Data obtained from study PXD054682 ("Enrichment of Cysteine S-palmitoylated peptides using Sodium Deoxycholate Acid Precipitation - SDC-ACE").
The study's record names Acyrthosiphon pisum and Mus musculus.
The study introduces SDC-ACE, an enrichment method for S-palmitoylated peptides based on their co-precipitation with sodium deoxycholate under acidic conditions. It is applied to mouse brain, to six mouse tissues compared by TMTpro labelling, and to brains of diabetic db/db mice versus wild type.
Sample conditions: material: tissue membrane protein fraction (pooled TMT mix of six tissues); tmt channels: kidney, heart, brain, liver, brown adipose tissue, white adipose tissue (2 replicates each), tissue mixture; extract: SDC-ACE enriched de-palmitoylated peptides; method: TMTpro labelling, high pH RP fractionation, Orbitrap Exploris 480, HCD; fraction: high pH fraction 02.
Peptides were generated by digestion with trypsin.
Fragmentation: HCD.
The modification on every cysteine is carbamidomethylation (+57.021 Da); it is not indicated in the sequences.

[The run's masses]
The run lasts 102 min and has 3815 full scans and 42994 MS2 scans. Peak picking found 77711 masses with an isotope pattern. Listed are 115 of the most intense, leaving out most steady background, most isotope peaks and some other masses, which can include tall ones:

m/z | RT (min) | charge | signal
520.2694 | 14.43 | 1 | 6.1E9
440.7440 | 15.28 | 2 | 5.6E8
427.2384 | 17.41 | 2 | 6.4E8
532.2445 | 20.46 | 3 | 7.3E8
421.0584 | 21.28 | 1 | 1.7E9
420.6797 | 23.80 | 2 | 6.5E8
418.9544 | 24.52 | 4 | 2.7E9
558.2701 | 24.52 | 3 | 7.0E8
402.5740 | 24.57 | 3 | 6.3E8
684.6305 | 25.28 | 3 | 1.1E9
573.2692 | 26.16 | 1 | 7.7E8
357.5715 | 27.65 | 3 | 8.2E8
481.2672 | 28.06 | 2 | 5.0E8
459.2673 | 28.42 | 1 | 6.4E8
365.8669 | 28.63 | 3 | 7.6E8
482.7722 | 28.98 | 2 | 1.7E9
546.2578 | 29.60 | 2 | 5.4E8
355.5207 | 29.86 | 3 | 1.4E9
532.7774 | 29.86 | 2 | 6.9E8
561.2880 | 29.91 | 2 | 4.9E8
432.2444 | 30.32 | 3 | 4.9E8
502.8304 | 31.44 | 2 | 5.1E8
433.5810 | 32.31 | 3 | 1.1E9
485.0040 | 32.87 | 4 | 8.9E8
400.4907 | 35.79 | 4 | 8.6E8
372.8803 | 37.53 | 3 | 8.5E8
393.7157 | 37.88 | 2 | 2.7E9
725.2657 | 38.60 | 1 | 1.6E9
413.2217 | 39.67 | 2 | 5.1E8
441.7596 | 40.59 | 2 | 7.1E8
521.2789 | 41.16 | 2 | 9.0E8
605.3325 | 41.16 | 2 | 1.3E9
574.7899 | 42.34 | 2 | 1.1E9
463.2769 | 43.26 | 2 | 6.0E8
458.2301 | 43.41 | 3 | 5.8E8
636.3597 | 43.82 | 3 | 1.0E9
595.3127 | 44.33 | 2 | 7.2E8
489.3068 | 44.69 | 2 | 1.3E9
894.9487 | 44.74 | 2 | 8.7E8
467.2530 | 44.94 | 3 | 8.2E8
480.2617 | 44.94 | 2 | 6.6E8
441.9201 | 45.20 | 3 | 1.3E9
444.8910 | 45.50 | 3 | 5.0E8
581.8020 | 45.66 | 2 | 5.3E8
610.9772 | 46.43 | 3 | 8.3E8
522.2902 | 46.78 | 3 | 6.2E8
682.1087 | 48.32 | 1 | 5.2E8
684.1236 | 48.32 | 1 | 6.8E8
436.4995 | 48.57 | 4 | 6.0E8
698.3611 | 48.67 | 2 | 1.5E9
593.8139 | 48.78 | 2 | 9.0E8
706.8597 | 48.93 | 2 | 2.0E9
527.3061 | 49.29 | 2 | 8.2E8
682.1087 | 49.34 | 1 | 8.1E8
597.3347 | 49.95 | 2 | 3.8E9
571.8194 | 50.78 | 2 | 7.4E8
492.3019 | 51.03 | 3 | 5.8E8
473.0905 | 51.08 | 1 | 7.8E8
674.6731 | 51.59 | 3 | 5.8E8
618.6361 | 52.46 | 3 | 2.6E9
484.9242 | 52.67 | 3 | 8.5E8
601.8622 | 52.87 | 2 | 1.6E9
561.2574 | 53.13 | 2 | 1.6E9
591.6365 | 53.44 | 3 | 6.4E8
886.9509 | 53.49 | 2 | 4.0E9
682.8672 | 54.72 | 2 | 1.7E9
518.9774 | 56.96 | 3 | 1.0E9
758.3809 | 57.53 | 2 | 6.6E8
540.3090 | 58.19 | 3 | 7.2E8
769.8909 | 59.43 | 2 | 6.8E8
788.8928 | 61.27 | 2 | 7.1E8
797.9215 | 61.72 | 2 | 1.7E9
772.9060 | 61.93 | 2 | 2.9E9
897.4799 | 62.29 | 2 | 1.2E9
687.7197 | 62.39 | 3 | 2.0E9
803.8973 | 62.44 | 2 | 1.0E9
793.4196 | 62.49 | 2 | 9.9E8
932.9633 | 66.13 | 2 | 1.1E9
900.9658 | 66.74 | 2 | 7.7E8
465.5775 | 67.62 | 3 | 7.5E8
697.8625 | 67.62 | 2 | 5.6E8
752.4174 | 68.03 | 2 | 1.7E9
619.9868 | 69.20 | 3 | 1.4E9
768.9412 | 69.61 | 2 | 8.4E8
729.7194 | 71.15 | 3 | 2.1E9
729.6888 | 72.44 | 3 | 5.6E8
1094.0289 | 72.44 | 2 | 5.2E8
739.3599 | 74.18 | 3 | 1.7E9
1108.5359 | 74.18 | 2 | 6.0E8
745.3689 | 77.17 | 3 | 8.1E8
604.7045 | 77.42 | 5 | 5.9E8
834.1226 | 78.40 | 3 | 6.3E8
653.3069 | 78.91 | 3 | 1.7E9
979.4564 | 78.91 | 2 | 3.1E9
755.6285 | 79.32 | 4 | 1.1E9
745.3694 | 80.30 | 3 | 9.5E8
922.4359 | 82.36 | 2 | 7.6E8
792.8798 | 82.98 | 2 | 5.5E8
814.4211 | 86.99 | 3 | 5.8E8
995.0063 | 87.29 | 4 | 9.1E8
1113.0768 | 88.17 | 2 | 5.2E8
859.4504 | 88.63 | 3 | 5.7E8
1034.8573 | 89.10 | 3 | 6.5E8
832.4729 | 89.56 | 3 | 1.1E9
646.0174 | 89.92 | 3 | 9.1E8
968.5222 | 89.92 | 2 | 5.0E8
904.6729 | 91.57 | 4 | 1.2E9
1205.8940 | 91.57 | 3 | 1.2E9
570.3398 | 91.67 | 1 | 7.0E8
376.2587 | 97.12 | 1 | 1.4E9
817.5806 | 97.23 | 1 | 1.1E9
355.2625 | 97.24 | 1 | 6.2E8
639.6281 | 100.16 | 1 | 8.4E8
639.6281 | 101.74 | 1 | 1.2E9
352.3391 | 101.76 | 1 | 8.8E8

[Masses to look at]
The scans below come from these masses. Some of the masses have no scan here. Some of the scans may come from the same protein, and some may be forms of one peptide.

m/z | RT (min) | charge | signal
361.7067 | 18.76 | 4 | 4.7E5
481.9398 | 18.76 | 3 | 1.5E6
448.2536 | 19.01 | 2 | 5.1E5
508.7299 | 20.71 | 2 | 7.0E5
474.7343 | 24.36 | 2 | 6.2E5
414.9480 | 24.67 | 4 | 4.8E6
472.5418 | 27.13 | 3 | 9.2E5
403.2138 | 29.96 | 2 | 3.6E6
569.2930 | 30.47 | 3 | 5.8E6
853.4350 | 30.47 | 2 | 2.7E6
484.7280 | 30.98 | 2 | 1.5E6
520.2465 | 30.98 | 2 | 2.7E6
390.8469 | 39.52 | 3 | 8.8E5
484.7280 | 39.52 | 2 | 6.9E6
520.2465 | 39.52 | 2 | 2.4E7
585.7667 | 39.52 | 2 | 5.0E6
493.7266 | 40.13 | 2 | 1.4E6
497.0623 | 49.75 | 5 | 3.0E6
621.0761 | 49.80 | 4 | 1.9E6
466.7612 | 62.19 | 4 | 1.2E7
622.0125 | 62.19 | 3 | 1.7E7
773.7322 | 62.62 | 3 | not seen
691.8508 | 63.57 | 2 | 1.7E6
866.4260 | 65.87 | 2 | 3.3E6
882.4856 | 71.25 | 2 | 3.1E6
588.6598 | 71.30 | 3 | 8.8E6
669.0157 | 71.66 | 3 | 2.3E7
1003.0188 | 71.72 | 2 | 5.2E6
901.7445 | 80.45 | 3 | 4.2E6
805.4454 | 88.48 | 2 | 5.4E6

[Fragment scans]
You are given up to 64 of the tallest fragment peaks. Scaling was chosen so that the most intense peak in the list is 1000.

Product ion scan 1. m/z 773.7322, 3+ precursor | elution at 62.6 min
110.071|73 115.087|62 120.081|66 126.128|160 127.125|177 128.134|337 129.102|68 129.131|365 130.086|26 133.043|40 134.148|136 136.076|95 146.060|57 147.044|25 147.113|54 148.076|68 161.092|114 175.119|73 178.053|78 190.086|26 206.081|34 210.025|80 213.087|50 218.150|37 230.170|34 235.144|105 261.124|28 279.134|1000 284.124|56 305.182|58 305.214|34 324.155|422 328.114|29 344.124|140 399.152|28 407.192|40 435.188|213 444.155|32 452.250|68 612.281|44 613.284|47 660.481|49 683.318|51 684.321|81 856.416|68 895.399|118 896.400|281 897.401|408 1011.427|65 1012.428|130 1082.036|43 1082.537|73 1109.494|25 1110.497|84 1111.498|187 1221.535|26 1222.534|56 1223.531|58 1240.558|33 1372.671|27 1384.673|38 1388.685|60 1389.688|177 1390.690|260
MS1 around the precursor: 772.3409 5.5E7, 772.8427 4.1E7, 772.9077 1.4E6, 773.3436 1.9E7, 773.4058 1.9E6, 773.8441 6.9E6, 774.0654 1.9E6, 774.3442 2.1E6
Interpretation: no reliable match

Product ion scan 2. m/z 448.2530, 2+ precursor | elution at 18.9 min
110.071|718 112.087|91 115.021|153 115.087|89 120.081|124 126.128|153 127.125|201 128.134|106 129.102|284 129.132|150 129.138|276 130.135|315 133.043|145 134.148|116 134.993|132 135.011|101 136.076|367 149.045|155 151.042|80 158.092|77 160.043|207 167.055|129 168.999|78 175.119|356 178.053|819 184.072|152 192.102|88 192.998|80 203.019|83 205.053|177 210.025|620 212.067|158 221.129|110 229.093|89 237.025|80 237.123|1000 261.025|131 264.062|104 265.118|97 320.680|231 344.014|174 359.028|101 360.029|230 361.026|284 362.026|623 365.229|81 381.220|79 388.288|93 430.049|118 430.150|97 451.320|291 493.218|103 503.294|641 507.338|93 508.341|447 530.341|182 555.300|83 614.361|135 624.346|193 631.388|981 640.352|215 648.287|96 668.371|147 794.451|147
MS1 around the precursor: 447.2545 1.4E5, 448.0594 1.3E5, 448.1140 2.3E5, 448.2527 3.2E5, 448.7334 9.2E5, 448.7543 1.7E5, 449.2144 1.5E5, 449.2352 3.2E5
Interpretation: TYTIRNK
Confidence: tentative
Fragment annotation: y4 (530.34); y5 (631.39); y6 (794.45); b2 (265.12); y1-18 (129.10); y5-17 (614.36); a2 (237.12); immonium R-17 (112.09); immonium Y (136.08)

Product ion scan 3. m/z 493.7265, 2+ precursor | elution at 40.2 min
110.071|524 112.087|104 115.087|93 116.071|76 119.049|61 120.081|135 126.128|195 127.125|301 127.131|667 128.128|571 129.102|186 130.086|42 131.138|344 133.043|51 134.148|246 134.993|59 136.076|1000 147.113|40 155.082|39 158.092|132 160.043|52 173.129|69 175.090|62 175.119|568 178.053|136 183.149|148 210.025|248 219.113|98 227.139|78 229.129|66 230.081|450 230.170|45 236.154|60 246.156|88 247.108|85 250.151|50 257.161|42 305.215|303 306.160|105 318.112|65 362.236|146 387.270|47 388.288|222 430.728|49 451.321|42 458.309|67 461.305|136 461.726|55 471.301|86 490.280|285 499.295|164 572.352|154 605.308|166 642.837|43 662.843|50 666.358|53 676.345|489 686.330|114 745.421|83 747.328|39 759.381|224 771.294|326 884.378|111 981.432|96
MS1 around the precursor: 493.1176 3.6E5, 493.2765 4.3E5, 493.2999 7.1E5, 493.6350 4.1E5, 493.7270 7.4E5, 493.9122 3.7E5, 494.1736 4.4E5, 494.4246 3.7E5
Interpretation: YM[Oxidation]ADMIAR
Confidence: confident
Fragment annotation: y1 (175.12); y2 (246.16); y4 (490.28); y5 (605.31); y6 (676.35); y1-17 (158.09); y2-17 (229.13); y7-64 (759.38); b2-64 (247.11); parent-64^2 (461.73); int(ADM) (318.11); immonium R-17 (112.09); immonium Y (136.08)

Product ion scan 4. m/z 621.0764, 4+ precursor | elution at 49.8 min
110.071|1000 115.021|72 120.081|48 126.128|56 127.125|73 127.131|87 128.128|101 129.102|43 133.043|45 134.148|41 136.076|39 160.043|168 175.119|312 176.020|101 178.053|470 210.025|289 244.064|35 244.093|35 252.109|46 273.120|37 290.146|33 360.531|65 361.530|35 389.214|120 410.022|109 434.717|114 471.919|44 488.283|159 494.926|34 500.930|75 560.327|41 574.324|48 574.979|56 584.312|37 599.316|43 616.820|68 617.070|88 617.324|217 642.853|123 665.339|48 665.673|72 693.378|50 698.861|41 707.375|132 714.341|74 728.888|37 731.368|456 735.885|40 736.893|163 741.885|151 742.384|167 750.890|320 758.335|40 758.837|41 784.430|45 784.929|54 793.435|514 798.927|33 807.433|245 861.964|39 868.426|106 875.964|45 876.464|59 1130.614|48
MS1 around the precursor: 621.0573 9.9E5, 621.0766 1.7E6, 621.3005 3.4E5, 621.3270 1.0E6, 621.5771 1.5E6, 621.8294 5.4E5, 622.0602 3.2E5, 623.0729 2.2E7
Interpretation: CTTVRRLFLHESIHNEVVDR
Confidence: confident
Fragment annotation: y1 (175.12); y2 (290.15); y3 (389.21); y4 (488.28); y5 (617.32); y6 (731.37); y7 (868.43); y7^2 (434.72); b9^2 (574.32); b10^2 (642.85); b11^2 (707.38); b11^3 (471.92); b12^2 (750.89); b12^3 (500.93); b13^2 (807.43); b14^2 (875.96); b14^3 (584.31); b16^3 (665.34); y2-17 (273.12); y5-18 (599.32); y6-17 (714.34); b9-17 (1130.61); b11-17^2 (698.86); b12-18^2 (741.89); b12-17^2 (742.38); b13-17^2 (798.93); a1 (133.04); parent-17^4 (616.82); int(NE) (244.09); int(HN) (252.11); immonium H (110.07); immonium F (120.08); parent-17^4 isotope (617.07); b16^3 isotope (665.67); b14^2 isotope (876.46)

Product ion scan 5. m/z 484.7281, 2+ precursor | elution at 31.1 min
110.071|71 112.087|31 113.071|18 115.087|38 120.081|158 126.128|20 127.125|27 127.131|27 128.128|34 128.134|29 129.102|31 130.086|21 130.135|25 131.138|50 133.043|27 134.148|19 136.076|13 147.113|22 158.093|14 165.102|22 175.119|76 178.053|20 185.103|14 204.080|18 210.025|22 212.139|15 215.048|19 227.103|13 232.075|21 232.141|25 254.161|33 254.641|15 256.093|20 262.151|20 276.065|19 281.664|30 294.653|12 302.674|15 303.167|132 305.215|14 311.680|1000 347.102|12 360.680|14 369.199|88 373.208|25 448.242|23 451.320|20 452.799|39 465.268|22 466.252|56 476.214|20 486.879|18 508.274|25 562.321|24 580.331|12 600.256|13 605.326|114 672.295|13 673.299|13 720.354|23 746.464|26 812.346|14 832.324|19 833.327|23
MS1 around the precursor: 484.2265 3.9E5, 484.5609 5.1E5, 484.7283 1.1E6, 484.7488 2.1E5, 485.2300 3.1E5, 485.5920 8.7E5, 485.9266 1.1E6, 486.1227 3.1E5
Interpretation: ACDPRHGR
Confidence: confident
Fragment annotation: y1 (175.12); y2 (232.14); y3 (369.20); y5^2 (311.68); b2 (232.08); b3 (347.10); b5 (600.26); y1-17 (158.09); y4-17 (508.27); y4-17^2 (254.64); y5-17 (605.33); y5-17^2 (303.17); y6-17 (720.35); y6-17^2 (360.68); a2 (204.08); parent-17^2 (476.21); int(PR) (254.16); int(CD) (276.07); int(PRHG) (448.24); immonium H (110.07); immonium R-17 (112.09); immonium C(cam) (133.04)

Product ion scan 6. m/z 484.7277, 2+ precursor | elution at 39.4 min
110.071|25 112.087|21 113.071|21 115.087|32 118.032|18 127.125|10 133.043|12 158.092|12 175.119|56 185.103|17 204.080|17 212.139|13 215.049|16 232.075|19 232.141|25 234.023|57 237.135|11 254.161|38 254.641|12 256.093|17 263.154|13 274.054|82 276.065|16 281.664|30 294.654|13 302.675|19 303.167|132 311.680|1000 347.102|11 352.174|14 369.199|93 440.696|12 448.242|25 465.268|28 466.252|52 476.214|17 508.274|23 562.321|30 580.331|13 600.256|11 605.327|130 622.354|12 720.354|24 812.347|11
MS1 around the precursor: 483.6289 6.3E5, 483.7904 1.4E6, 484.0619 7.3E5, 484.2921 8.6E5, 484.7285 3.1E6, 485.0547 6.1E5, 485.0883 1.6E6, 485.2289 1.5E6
Same precursor as scan 5, but 8 min later. Shared peaks include that scan's b2, b3, b5, y1, y2, y3 and y5^2.
Interpretation: ACDPRHGR
Confidence: confident
Fragment annotation: y1 (175.12); y2 (232.14); y3 (369.20); y4^2 (263.15); y5 (622.35); y5^2 (311.68); b2 (232.08); b3 (347.10); b5 (600.26); y1-17 (158.09); y3-17 (352.17); y4-17 (508.27); y4-17^2 (254.64); y5-17 (605.33); y5-17^2 (303.17); y6-17 (720.35); y7-17^2 (440.70); a2 (204.08); parent-17^2 (476.21); int(PR) (254.16); int(CD) (276.07); int(PRHG) (448.24); immonium H (110.07); immonium R-17 (112.09); immonium C(cam) (133.04)

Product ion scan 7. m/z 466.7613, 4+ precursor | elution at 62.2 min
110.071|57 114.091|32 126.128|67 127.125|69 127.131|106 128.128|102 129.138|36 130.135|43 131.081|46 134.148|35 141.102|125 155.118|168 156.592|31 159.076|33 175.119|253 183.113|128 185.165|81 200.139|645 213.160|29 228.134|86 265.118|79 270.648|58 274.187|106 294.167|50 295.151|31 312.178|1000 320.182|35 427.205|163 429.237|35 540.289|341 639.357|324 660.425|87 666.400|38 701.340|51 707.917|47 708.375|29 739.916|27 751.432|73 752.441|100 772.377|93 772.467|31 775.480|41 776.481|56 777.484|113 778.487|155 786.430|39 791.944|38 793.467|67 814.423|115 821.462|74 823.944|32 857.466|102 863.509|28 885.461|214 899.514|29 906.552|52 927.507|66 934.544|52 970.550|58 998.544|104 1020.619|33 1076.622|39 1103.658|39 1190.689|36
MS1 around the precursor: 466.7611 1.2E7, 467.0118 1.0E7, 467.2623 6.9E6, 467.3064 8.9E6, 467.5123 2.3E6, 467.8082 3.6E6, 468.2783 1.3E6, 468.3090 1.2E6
Interpretation: NIASM[Oxidation]VRPGGLLVIDHR
Confidence: confident
Fragment annotation: y1 (175.12); y2 (312.18); y2^2 (156.59); y3 (427.21); y4 (540.29); y4^2 (270.65); y5 (639.36); y5^2 (320.18); y6 (752.44); y10 (1076.62); y12^2 (666.40); y13^2 (739.92); b2 (228.13); b8 (885.46); y2-18 (294.17); y2-17 (295.15); y13-64^2 (707.92); b8-64 (821.46); a2 (200.14); a8 (857.47); int(AS-28) (131.08); int(AS) (159.08); int(LV-28) (185.17); int(LV) (213.16); immonium H (110.07)

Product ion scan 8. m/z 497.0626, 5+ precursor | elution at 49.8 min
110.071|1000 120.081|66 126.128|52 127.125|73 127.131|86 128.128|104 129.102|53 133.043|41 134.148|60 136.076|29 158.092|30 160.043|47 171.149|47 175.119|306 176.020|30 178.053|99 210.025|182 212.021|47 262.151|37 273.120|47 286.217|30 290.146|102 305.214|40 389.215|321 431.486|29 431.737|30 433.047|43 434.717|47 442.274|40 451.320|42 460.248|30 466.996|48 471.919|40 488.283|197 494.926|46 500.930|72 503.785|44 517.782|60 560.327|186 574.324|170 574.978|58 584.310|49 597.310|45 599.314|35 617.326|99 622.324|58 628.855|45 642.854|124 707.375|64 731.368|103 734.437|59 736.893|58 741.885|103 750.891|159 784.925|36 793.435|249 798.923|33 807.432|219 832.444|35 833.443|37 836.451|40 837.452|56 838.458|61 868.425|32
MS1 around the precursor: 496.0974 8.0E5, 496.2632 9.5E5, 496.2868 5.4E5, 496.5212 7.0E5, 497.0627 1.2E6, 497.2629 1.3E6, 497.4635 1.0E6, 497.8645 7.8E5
The same neutral mass as scan 4, at another charge and at about the same time. The peaks in common include that scan's y1, y2, y3, y4, y5, y6, y7 and y7^2.
Interpretation: CTTVRRLFLHESIHNEVVDR
Confidence: confident
Fragment annotation: y1 (175.12); y2 (290.15); y3 (389.22); y4 (488.28); y5 (617.33); y6 (731.37); y7 (868.43); y7^2 (434.72); b8^2 (517.78); b9^2 (574.32); b10^2 (642.85); b11^2 (707.38); b11^3 (471.92); b12^2 (750.89); b12^3 (500.93); b13^2 (807.43); b14^3 (584.31); b15^3 (622.32); y1-17 (158.09); y2-17 (273.12); y5-18 (599.31); b12-18^2 (741.89); b13-17^2 (798.92); a1 (133.04); immonium H (110.07); immonium F (120.08)

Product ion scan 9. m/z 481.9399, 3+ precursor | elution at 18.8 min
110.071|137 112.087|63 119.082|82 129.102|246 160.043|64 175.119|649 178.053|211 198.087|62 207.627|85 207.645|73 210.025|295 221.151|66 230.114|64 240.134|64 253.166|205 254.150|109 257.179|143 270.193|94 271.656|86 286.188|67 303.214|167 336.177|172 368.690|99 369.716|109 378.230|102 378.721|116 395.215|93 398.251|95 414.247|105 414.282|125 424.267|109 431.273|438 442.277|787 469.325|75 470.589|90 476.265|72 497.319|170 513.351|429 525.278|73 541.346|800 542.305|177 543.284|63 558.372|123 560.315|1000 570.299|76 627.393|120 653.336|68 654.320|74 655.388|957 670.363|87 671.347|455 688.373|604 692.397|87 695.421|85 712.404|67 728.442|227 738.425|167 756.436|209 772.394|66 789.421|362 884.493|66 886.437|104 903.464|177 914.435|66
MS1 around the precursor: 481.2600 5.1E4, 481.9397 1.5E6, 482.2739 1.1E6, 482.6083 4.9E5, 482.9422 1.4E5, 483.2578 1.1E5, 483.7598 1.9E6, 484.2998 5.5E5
Interpretation: IRATVNTQEQKR
Confidence: confident
Fragment annotation: y1 (175.12); y2 (303.21); y3 (431.27); y4 (560.32); y5 (688.37); y6 (789.42); y6^2 (395.22); y7 (903.46); b2 (270.19); b4 (442.28); b5 (541.35); b6 (655.39); b7 (756.44); b7^2 (378.72); b8 (884.49); y2-17 (286.19); y3-17 (414.25); y3-17^2 (207.63); y4-18 (542.31); y4-17 (543.28); y4-18^2 (271.66); y5-18 (670.36); y5-17 (671.35); y5-17^2 (336.18); y6-17 (772.39); y7-17 (886.44); b2-17 (253.17); b4-18 (424.27); b7-18 (738.43); b7-18^2 (369.72); a4 (414.28); a5 (513.35); a6 (627.39); a7 (728.44); parent-17^3 (476.27); int(TQ) (230.11); immonium R-17 (112.09)

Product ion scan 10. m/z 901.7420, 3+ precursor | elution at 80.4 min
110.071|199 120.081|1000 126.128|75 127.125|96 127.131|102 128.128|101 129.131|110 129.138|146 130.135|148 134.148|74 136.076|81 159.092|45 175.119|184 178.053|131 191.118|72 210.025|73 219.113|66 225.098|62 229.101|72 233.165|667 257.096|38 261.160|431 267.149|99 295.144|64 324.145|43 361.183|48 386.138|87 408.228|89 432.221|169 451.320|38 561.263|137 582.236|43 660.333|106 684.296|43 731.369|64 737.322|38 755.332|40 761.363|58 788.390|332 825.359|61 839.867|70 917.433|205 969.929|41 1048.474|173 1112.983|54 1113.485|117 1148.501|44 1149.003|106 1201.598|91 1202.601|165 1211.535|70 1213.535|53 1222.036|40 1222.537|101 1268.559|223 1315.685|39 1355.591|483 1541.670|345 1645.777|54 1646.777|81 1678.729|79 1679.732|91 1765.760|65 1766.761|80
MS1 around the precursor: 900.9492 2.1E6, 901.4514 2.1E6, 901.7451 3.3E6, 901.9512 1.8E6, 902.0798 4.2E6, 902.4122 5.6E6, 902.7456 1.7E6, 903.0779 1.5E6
Interpretation: IFFAGTETASHWSGYMEGAVEAGER
Confidence: confident
Fragment annotation: y1 (175.12); y3 (361.18); y4 (432.22); y5 (561.26); y6 (660.33); y7 (731.37); y8 (788.39); y9 (917.43); y10 (1048.47); y11 (1211.54); y12 (1268.56); y13 (1355.59); y14 (1541.67); y15 (1678.73); y15^2 (839.87); y16 (1765.76); y21^2 (1112.98); y22^2 (1148.50); y23^2 (1222.04); b2 (261.16); b3 (408.23); a2 (233.17); int(FA-28) (191.12); int(FA) (219.11); int(SH) (225.10); int(FF-28) (267.15); int(FF) (295.14); int(HW) (324.15); immonium H (110.07); immonium F (120.08); immonium Y (136.08); immonium W (159.09); y21^2 isotope (1113.49); y22^2 isotope (1149.00); y23^2 isotope (1222.54); y15 isotope (1679.73); y16 isotope (1766.76)

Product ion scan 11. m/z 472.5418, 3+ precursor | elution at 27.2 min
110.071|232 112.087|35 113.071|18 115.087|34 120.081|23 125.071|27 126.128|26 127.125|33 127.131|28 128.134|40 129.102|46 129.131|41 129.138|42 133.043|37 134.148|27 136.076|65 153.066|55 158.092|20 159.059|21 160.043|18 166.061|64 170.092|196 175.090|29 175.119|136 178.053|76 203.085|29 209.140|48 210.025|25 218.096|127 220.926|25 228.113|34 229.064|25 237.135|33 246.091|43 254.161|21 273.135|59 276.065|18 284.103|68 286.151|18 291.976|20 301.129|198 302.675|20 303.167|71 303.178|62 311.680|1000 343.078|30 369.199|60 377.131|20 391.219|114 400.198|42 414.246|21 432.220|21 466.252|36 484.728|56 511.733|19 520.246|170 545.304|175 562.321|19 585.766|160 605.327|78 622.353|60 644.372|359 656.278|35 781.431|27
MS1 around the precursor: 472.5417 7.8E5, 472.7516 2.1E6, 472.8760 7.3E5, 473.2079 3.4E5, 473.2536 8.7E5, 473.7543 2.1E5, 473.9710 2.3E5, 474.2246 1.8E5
Against scan 5, this peptide measures about 447.16 Da heavier. Shared peaks include that scan's y1, y3 and y5^2.
Interpretation: NMMAACDPRHGR
Confidence: confident
Fragment annotation: y1 (175.12); y3 (369.20); y5 (622.35); y5^2 (311.68); y8^2 (484.73); y9^2 (520.25); y10^2 (585.77); b2 (246.09); b3 (377.13); y1-17 (158.09); y5-17 (605.33); y5-17^2 (303.17); y9-17^2 (511.73); b2-17 (229.06); a2 (218.10); int(MA-28) (175.09); int(MA) (203.09); int(PR) (254.16); int(CD) (276.07); int(PRH) (391.22); immonium H (110.07); immonium R-17 (112.09); immonium C(cam) (133.04)

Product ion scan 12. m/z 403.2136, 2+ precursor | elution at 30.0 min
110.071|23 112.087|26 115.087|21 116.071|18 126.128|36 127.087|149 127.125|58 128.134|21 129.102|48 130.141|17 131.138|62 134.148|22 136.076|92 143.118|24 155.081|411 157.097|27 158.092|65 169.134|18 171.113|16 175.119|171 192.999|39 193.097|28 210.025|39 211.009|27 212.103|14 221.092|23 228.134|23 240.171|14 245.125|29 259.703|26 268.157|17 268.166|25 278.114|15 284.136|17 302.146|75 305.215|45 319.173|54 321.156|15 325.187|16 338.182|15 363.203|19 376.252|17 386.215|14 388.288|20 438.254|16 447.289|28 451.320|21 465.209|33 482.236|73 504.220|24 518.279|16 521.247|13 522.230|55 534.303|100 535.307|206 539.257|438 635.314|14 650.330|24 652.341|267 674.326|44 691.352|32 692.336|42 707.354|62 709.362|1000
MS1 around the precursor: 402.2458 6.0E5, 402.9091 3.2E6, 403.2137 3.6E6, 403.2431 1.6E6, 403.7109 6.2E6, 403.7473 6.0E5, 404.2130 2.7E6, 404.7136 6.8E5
Interpretation: VGDPVYR
Confidence: fairly confident
Fragment annotation: y1 (175.12); y2 (338.18); y4 (534.30); b2 (157.10); y1-17 (158.09); y2-17 (321.16); a2 (129.10); immonium R-17 (112.09); immonium Y (136.08)

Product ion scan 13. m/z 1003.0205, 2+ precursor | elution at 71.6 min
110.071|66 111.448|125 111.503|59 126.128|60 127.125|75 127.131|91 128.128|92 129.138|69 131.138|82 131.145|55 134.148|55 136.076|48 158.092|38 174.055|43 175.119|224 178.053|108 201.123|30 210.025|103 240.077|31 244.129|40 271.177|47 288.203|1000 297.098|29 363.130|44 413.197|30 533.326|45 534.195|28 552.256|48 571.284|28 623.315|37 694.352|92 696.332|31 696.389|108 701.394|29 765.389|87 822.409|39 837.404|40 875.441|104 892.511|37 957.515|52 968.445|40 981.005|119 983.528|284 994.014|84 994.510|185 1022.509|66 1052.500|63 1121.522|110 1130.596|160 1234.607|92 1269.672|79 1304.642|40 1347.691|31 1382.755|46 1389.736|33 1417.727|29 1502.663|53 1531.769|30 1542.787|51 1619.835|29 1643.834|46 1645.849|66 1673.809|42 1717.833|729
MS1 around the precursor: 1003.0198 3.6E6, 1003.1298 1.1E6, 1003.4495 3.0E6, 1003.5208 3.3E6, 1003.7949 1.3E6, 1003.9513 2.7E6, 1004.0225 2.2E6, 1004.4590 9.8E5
Interpretation: SGVTTCLRFPGQLNADLR
Confidence: fairly confident
Fragment annotation: y1 (175.12); y2 (288.20); y6 (701.39); y9 (983.53); y10 (1130.60); b3 (244.13); b8 (875.44); b9 (1022.51); b12 (1304.64); b13 (1417.73); b14 (1531.77); b16 (1717.83); y1-17 (158.09); y2-17 (271.18); y5-17 (571.28); y11-17 (1269.67); y12-17 (1382.76); y13-17 (1542.79); y14-17 (1643.83); a13 (1389.74); parent-18^2 (994.01); parent-17^2 (994.51); int(VT) (201.12)

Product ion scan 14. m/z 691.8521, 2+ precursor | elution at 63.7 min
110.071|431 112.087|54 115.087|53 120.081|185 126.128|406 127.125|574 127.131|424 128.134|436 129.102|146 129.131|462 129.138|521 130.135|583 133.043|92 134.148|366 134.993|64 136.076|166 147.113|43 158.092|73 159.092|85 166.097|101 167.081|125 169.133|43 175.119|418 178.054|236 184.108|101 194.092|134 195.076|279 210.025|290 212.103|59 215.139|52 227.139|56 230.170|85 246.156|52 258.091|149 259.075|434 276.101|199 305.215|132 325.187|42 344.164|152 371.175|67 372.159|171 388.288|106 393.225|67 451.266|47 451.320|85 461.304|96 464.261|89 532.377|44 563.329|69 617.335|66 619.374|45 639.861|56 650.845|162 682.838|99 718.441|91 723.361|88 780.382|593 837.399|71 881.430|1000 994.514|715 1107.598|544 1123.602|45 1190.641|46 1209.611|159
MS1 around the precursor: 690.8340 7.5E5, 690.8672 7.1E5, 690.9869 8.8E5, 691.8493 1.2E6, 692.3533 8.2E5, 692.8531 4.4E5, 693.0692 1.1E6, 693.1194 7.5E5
Interpretation: QM[Oxidation]ILTGCVAFAR
Confidence: confident
Fragment annotation: y1 (175.12); y2 (246.16); y3 (393.23); y4 (464.26); y5 (563.33); y6 (723.36); y7 (780.38); y8 (881.43); y9 (994.51); y10 (1107.60); b2 (276.10); y1-17 (158.09); y11-64 (1190.64); b2-64 (212.10); b2-18 (258.09); b2-17 (259.08); b3-64 (325.19); b3-18 (371.18); b3-17 (372.16); parent-18^2 (682.84); immonium R-17 (112.09); immonium F (120.08); immonium C(cam) (133.04)

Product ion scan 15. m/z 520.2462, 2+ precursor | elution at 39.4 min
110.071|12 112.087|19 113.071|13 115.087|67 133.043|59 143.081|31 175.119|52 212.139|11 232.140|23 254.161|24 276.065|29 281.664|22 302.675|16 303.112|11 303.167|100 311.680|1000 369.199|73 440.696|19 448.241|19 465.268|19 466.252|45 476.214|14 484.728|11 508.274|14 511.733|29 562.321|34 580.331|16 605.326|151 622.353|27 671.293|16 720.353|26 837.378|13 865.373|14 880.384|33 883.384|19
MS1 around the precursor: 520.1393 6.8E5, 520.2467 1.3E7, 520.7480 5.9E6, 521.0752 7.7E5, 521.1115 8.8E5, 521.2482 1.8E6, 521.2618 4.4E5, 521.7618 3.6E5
Relative to scan 5, the neutral mass is about 71.04 Da heavier. Recurring here: that scan's y1, y2, y3 and y5^2. Shifted by that mass: scan 5's b2 to 303.11 (b3 here), b5 to 671.29 (b6 here).
Interpretation: AACDPRHGR
Confidence: confident
Fragment annotation: y1 (175.12); y2 (232.14); y3 (369.20); y5 (622.35); y5^2 (311.68); y8^2 (484.73); b2 (143.08); b3 (303.11); b6 (671.29); b8 (865.37); y4-17 (508.27); y5-17 (605.33); y5-17^2 (303.17); y6-17 (720.35); y7-17 (880.38); y7-17^2 (440.70); y8-17^2 (476.21); a2 (115.09); a8 (837.38); parent-17^2 (511.73); int(PR) (254.16); int(CD) (276.07); int(PRHG) (448.24); immonium H (110.07); immonium R-17 (112.09); immonium C(cam) (133.04)

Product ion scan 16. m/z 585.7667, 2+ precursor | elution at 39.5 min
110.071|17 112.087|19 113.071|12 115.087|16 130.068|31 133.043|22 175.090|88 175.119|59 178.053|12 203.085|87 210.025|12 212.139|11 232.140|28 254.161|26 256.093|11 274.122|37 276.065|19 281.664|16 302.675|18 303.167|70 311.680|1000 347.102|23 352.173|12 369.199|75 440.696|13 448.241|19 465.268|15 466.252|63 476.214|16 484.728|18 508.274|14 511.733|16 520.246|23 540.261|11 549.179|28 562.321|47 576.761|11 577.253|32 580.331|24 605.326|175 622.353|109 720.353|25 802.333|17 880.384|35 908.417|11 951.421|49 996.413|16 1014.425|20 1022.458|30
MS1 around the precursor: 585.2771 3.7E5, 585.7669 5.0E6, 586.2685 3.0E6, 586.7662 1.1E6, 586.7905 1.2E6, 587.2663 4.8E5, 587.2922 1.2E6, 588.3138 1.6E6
Relative to scan 15, this peptide measures about 131.04 Da heavier. The two peak together, so the shorter may have broken off the longer in the ion source. Shared peaks include scan 15's y1, y2, y3, y5, y5^2 and y8^2. Moved by the same mass: scan 15's b2 to 274.12 (b3 here), b6 to 802.33 (b7 here), b8 to 996.41 (b9 here).
Interpretation: MAACDPRHGR
Confidence: confident
Fragment annotation: y1 (175.12); y2 (232.14); y3 (369.20); y5 (622.35); y5^2 (311.68); y8^2 (484.73); y9^2 (520.25); b2 (203.09); b3 (274.12); b5 (549.18); b7 (802.33); b9 (996.41); y3-17 (352.17); y4-17 (508.27); y5-17 (605.33); y5-17^2 (303.17); y6-17 (720.35); y7-17 (880.38); y7-17^2 (440.70); y8-17 (951.42); y8-17^2 (476.21); y9-17 (1022.46); y9-17^2 (511.73); a2 (175.09); parent-18^2 (576.76); parent-17^2 (577.25); int(PR) (254.16); int(CD) (276.07); int(ACD) (347.10); int(PRHG) (448.24); immonium H (110.07); immonium R-17 (112.09); immonium C(cam) (133.04)

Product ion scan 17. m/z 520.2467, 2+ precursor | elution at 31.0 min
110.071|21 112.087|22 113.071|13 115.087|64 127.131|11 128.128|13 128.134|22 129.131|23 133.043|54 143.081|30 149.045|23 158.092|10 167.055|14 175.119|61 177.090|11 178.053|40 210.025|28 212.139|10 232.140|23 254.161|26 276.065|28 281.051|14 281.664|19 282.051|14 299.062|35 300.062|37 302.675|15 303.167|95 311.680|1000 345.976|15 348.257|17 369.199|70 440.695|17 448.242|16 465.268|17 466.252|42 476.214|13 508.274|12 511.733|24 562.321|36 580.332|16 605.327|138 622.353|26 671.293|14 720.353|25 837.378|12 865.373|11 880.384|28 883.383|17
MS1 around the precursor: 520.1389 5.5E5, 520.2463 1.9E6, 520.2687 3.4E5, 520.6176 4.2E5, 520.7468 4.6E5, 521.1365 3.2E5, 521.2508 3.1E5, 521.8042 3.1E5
Same precursor as scan 15, but 8 min earlier. The peaks in common include scan 15's b2, b6, b8, y1, y2, y3, y5 and y5^2.
Interpretation: AACDPRHGR
Confidence: confident
Fragment annotation: y1 (175.12); y2 (232.14); y3 (369.20); y5 (622.35); y5^2 (311.68); b2 (143.08); b6 (671.29); b8 (865.37); y1-17 (158.09); y4-17 (508.27); y5-17 (605.33); y5-17^2 (303.17); y6-17 (720.35); y7-17 (880.38); y7-17^2 (440.70); y8-17^2 (476.21); a2 (115.09); a8 (837.38); parent-17^2 (511.73); int(PR) (254.16); int(CD) (276.07); int(PRHG) (448.24); immonium H (110.07); immonium R-17 (112.09); immonium C(cam) (133.04)

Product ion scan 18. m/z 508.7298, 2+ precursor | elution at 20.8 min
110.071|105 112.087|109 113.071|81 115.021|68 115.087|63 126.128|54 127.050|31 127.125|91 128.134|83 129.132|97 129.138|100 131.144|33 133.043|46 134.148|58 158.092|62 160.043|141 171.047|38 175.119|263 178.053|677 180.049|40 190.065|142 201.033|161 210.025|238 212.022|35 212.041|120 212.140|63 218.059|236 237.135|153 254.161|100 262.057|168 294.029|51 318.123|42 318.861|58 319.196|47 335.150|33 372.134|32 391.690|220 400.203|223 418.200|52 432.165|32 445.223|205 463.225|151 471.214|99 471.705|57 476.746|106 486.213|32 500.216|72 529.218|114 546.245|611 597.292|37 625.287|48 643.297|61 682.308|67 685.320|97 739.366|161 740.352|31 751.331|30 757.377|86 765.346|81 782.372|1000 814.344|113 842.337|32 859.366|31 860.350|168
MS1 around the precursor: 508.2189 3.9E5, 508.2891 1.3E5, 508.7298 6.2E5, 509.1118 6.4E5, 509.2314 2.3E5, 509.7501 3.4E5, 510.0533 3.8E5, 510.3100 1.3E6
Interpretation: GCPRPNCR
Confidence: fairly confident
Fragment annotation: y1 (175.12); y2 (335.15); y4 (546.25); y6^2 (400.20); b2 (218.06); b4 (471.21); b6 (682.31); b7 (842.34); y1-17 (158.09); y2-17 (318.12); y3-17 (432.17); y4-17 (529.22); y5-17 (685.32); y6-17 (782.37); y6-17^2 (391.69); y7-17^2 (471.71); a2 (190.07); a7 (814.34); parent-17^2 (500.22); int(PR) (254.16); int(PNC) (372.13); int(PRPNC) (625.29); immonium R-17 (112.09); immonium C(cam) (133.04)

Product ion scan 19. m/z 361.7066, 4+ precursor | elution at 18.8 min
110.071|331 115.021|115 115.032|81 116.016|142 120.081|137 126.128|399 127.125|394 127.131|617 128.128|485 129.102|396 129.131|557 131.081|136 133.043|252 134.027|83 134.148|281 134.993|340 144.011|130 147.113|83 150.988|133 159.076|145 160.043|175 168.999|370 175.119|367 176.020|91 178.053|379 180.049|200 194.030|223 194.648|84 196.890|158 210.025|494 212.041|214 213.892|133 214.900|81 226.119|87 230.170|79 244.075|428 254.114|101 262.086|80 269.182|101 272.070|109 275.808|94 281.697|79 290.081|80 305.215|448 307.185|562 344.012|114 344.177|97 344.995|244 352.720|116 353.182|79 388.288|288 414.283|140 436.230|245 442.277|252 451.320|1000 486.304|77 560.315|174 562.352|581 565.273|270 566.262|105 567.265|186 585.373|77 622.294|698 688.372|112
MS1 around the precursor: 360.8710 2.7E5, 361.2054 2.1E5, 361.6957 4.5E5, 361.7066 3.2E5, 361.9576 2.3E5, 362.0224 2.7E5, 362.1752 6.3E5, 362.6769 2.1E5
Same neutral mass as scan 9, at another charge and at about the same time. Recurring here: scan 9's b4, y1, y4 and y5.
Interpretation: IRATVNTQEQKR
Confidence: fairly confident
Fragment annotation: y1 (175.12); y4 (560.32); y5 (688.37); b4 (442.28); a4 (414.28)

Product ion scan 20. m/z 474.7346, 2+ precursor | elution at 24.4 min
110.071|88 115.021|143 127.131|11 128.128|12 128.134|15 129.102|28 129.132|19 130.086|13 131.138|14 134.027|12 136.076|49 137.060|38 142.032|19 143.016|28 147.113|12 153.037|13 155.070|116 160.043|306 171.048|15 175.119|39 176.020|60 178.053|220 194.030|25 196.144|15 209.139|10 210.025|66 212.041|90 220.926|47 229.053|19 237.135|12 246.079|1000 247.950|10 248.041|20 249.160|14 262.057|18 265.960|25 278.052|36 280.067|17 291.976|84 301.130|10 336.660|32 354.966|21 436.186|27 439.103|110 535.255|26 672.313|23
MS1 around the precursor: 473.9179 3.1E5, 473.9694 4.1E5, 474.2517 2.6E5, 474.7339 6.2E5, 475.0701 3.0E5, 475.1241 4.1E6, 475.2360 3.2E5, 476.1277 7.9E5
Interpretation: LYHVCEK
Confidence: fairly confident
Fragment annotation: y1 (147.11); y3 (436.19); y4 (535.26); y5 (672.31); y5^2 (336.66); y1-18 (129.10); y1-17 (130.09); a2 (249.16); immonium H (110.07); immonium Y (136.08)

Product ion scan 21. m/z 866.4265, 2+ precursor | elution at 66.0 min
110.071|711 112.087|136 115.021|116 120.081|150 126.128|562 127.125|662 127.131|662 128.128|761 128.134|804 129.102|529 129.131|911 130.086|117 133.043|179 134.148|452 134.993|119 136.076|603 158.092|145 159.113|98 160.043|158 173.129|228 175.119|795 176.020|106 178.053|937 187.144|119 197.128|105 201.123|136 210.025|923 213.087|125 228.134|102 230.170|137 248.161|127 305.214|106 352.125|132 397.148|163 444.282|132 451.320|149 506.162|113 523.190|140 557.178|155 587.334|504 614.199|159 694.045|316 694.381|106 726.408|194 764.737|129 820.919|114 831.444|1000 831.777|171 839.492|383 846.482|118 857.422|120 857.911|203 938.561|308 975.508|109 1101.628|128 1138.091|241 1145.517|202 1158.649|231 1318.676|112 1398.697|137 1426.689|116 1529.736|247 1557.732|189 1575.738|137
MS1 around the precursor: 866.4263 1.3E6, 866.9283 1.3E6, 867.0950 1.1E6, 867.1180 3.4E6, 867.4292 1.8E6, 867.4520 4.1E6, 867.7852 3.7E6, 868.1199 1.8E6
Interpretation: [Gln->pyro-Glu]-QNGNCGYVLRPAIMR
Confidence: fairly confident
Fragment annotation: y1 (175.12); y5 (587.33); b4 (397.15); b5 (557.18); b6 (614.20); b10 (1145.52); b13 (1426.69); b14 (1557.73); y1-17 (158.09); y6-17 (726.41); y7-17 (839.49); y8-17 (938.56); y9-17 (1101.63); y10-17 (1158.65); y11-17 (1318.68); a13 (1398.70); a14 (1529.74); parent-18^2 (857.42); parent-17^2 (857.91); immonium R-17 (112.09); immonium C(cam) (133.04); immonium Y (136.08)

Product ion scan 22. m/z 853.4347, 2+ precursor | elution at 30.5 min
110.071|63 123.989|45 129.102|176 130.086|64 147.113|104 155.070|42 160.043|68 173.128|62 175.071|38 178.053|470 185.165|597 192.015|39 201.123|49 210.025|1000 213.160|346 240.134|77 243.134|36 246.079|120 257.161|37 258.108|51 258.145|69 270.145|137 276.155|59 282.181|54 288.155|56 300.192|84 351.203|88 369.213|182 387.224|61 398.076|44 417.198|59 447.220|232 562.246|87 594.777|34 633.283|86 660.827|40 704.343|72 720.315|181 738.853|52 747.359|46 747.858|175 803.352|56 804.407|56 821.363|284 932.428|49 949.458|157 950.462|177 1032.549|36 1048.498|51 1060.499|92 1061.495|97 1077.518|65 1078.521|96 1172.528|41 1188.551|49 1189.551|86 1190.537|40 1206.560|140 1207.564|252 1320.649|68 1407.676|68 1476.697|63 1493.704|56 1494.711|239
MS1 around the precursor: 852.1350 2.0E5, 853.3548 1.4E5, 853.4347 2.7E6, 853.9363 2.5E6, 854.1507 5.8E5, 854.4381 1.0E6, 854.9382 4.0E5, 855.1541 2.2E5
Interpretation: VISSIEQKTSADGNEK
Confidence: confident
Fragment annotation: y1 (147.11); y2 (276.16); y4 (447.22); y5 (562.25); y6 (633.28); y7 (720.32); y8 (821.36); y9 (949.46); y10 (1077.52); y11 (1206.56); y14 (1493.70); y14^2 (747.36); b2 (213.16); b3 (300.19); b4 (387.22); y1-18 (129.10); y1-17 (130.09); y2-18 (258.15); y8-18 (803.35); y9-17 (932.43); y10-17 (1060.50); y11-18 (1188.55); y11-18^2 (594.78); b3-18 (282.18); b4-18 (369.21); a2 (185.17); int(IS-28) (173.13); int(SS) (175.07); int(IS) (201.12); int(IE) (243.13); int(QK) (257.16); int(EQ) (258.11); int(ISS-18) (270.15); int(ISS) (288.16); int(SSIE) (417.20); y9 isotope (950.46); y10-17 isotope (1061.50)

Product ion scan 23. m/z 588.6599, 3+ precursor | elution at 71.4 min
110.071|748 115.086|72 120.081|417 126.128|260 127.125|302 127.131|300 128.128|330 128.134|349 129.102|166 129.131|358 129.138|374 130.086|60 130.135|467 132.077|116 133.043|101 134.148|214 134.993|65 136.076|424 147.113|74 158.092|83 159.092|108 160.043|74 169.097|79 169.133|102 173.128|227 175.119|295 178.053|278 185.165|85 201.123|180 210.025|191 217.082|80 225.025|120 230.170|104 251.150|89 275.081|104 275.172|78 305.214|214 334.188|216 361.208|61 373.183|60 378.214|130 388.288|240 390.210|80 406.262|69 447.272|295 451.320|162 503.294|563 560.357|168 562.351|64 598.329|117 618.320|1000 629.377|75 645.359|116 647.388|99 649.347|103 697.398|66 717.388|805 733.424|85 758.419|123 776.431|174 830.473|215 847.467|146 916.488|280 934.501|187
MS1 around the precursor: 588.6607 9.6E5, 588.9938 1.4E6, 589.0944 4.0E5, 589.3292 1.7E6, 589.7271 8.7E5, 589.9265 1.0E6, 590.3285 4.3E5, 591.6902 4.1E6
Interpretation: PVHLISEASLVDLNTR
Confidence: confident
Fragment annotation: y1 (175.12); y3 (390.21); y4 (503.29); y5 (618.32); y6 (717.39); y7 (830.47); b3 (334.19); b4 (447.27); b5 (560.36); b6 (647.39); b7 (776.43); b8 (847.47); b9 (934.50); y1-17 (158.09); y3-17 (373.18); b6-18 (629.38); b7-18 (758.42); b9-18 (916.49); a2 (169.13); int(IS-28) (173.13); int(IS) (201.12); int(SE) (217.08); int(HL) (251.15); immonium H (110.07)

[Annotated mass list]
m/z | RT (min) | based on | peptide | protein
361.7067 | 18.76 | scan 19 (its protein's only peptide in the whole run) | IRATVNTQEQKR | Map2k3 (rests on one peptide)
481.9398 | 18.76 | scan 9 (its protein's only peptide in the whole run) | IRATVNTQEQKR | Map2k3 (rests on one peptide)
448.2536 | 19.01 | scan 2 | TYTIRNK (only a guess) | Maob, if the peptide is right
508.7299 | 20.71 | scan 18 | GCPRPNCR | Pip4p2
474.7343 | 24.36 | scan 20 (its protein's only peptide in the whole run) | LYHVCEK | Vill (rests on one peptide)
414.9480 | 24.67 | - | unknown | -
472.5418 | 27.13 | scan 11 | NMMAACDPRHGR | Tubb4a (or a close relative)
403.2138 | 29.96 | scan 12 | VGDPVYR | Mtarc2
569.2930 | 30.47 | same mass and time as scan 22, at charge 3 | VISSIEQKTSADGNEK | Ywhag
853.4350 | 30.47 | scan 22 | VISSIEQKTSADGNEK | Ywhag
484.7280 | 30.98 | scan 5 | ACDPRHGR | Tubb4a (or a close relative)
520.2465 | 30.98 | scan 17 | AACDPRHGR | Tubb4a (or a close relative)
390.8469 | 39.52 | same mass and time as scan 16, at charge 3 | MAACDPRHGR | Tubb4a (or a close relative)
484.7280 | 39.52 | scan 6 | ACDPRHGR | Tubb4a (or a close relative)
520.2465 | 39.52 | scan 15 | AACDPRHGR | Tubb4a (or a close relative)
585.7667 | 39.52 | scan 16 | MAACDPRHGR | Tubb4a (or a close relative)
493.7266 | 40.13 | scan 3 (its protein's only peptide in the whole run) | YM[Oxidation]ADMIAR | Cmbl (rests on one peptide)
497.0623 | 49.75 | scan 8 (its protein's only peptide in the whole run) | CTTVRRLFLHESIHNEVVDR | Aldh7a1 (rests on one peptide)
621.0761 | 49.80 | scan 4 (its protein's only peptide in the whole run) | CTTVRRLFLHESIHNEVVDR | Aldh7a1 (rests on one peptide)
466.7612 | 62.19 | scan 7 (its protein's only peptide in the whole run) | NIASM[Oxidation]VRPGGLLVIDHR | Gnmt (rests on one peptide)
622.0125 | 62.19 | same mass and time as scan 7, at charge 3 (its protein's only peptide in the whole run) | NIASM[Oxidation]VRPGGLLVIDHR | Gnmt (rests on one peptide)
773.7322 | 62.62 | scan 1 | unknown | -
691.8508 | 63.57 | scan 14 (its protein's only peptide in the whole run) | QM[Oxidation]ILTGCVAFAR | Relch (rests on one peptide)
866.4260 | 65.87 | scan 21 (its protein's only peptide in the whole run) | [Gln->pyro-Glu]-QNGNCGYVLRPAIMR | Plcl2 (rests on one peptide)
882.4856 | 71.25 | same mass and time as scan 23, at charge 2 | PVHLISEASLVDLNTR | Mtarc2
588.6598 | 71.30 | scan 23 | PVHLISEASLVDLNTR | Mtarc2
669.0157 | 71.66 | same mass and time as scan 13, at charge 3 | SGVTTCLRFPGQLNADLR | Tubb4a (or a close relative)
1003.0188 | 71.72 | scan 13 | SGVTTCLRFPGQLNADLR | Tubb4a (or a close relative)
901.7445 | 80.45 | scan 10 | IFFAGTETASHWSGYMEGAVEAGER | Maob
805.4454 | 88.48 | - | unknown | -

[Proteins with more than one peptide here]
- Scans 5, 6, 11, 13, 15, 16 and 17: 5 peptides of Tubulin beta-4A chain (Tubb4a, Q9D6F9). These scans cover residues 234-251 and 298-309 of its 444 residues. Each could also come from a close relative.
- Scans 12 and 23: 2 peptides of Mitochondrial amidoxime reducing component 2 (Mtarc2, Q922Q1). These scans cover residues 213-228 and 329-335 of its 338 residues.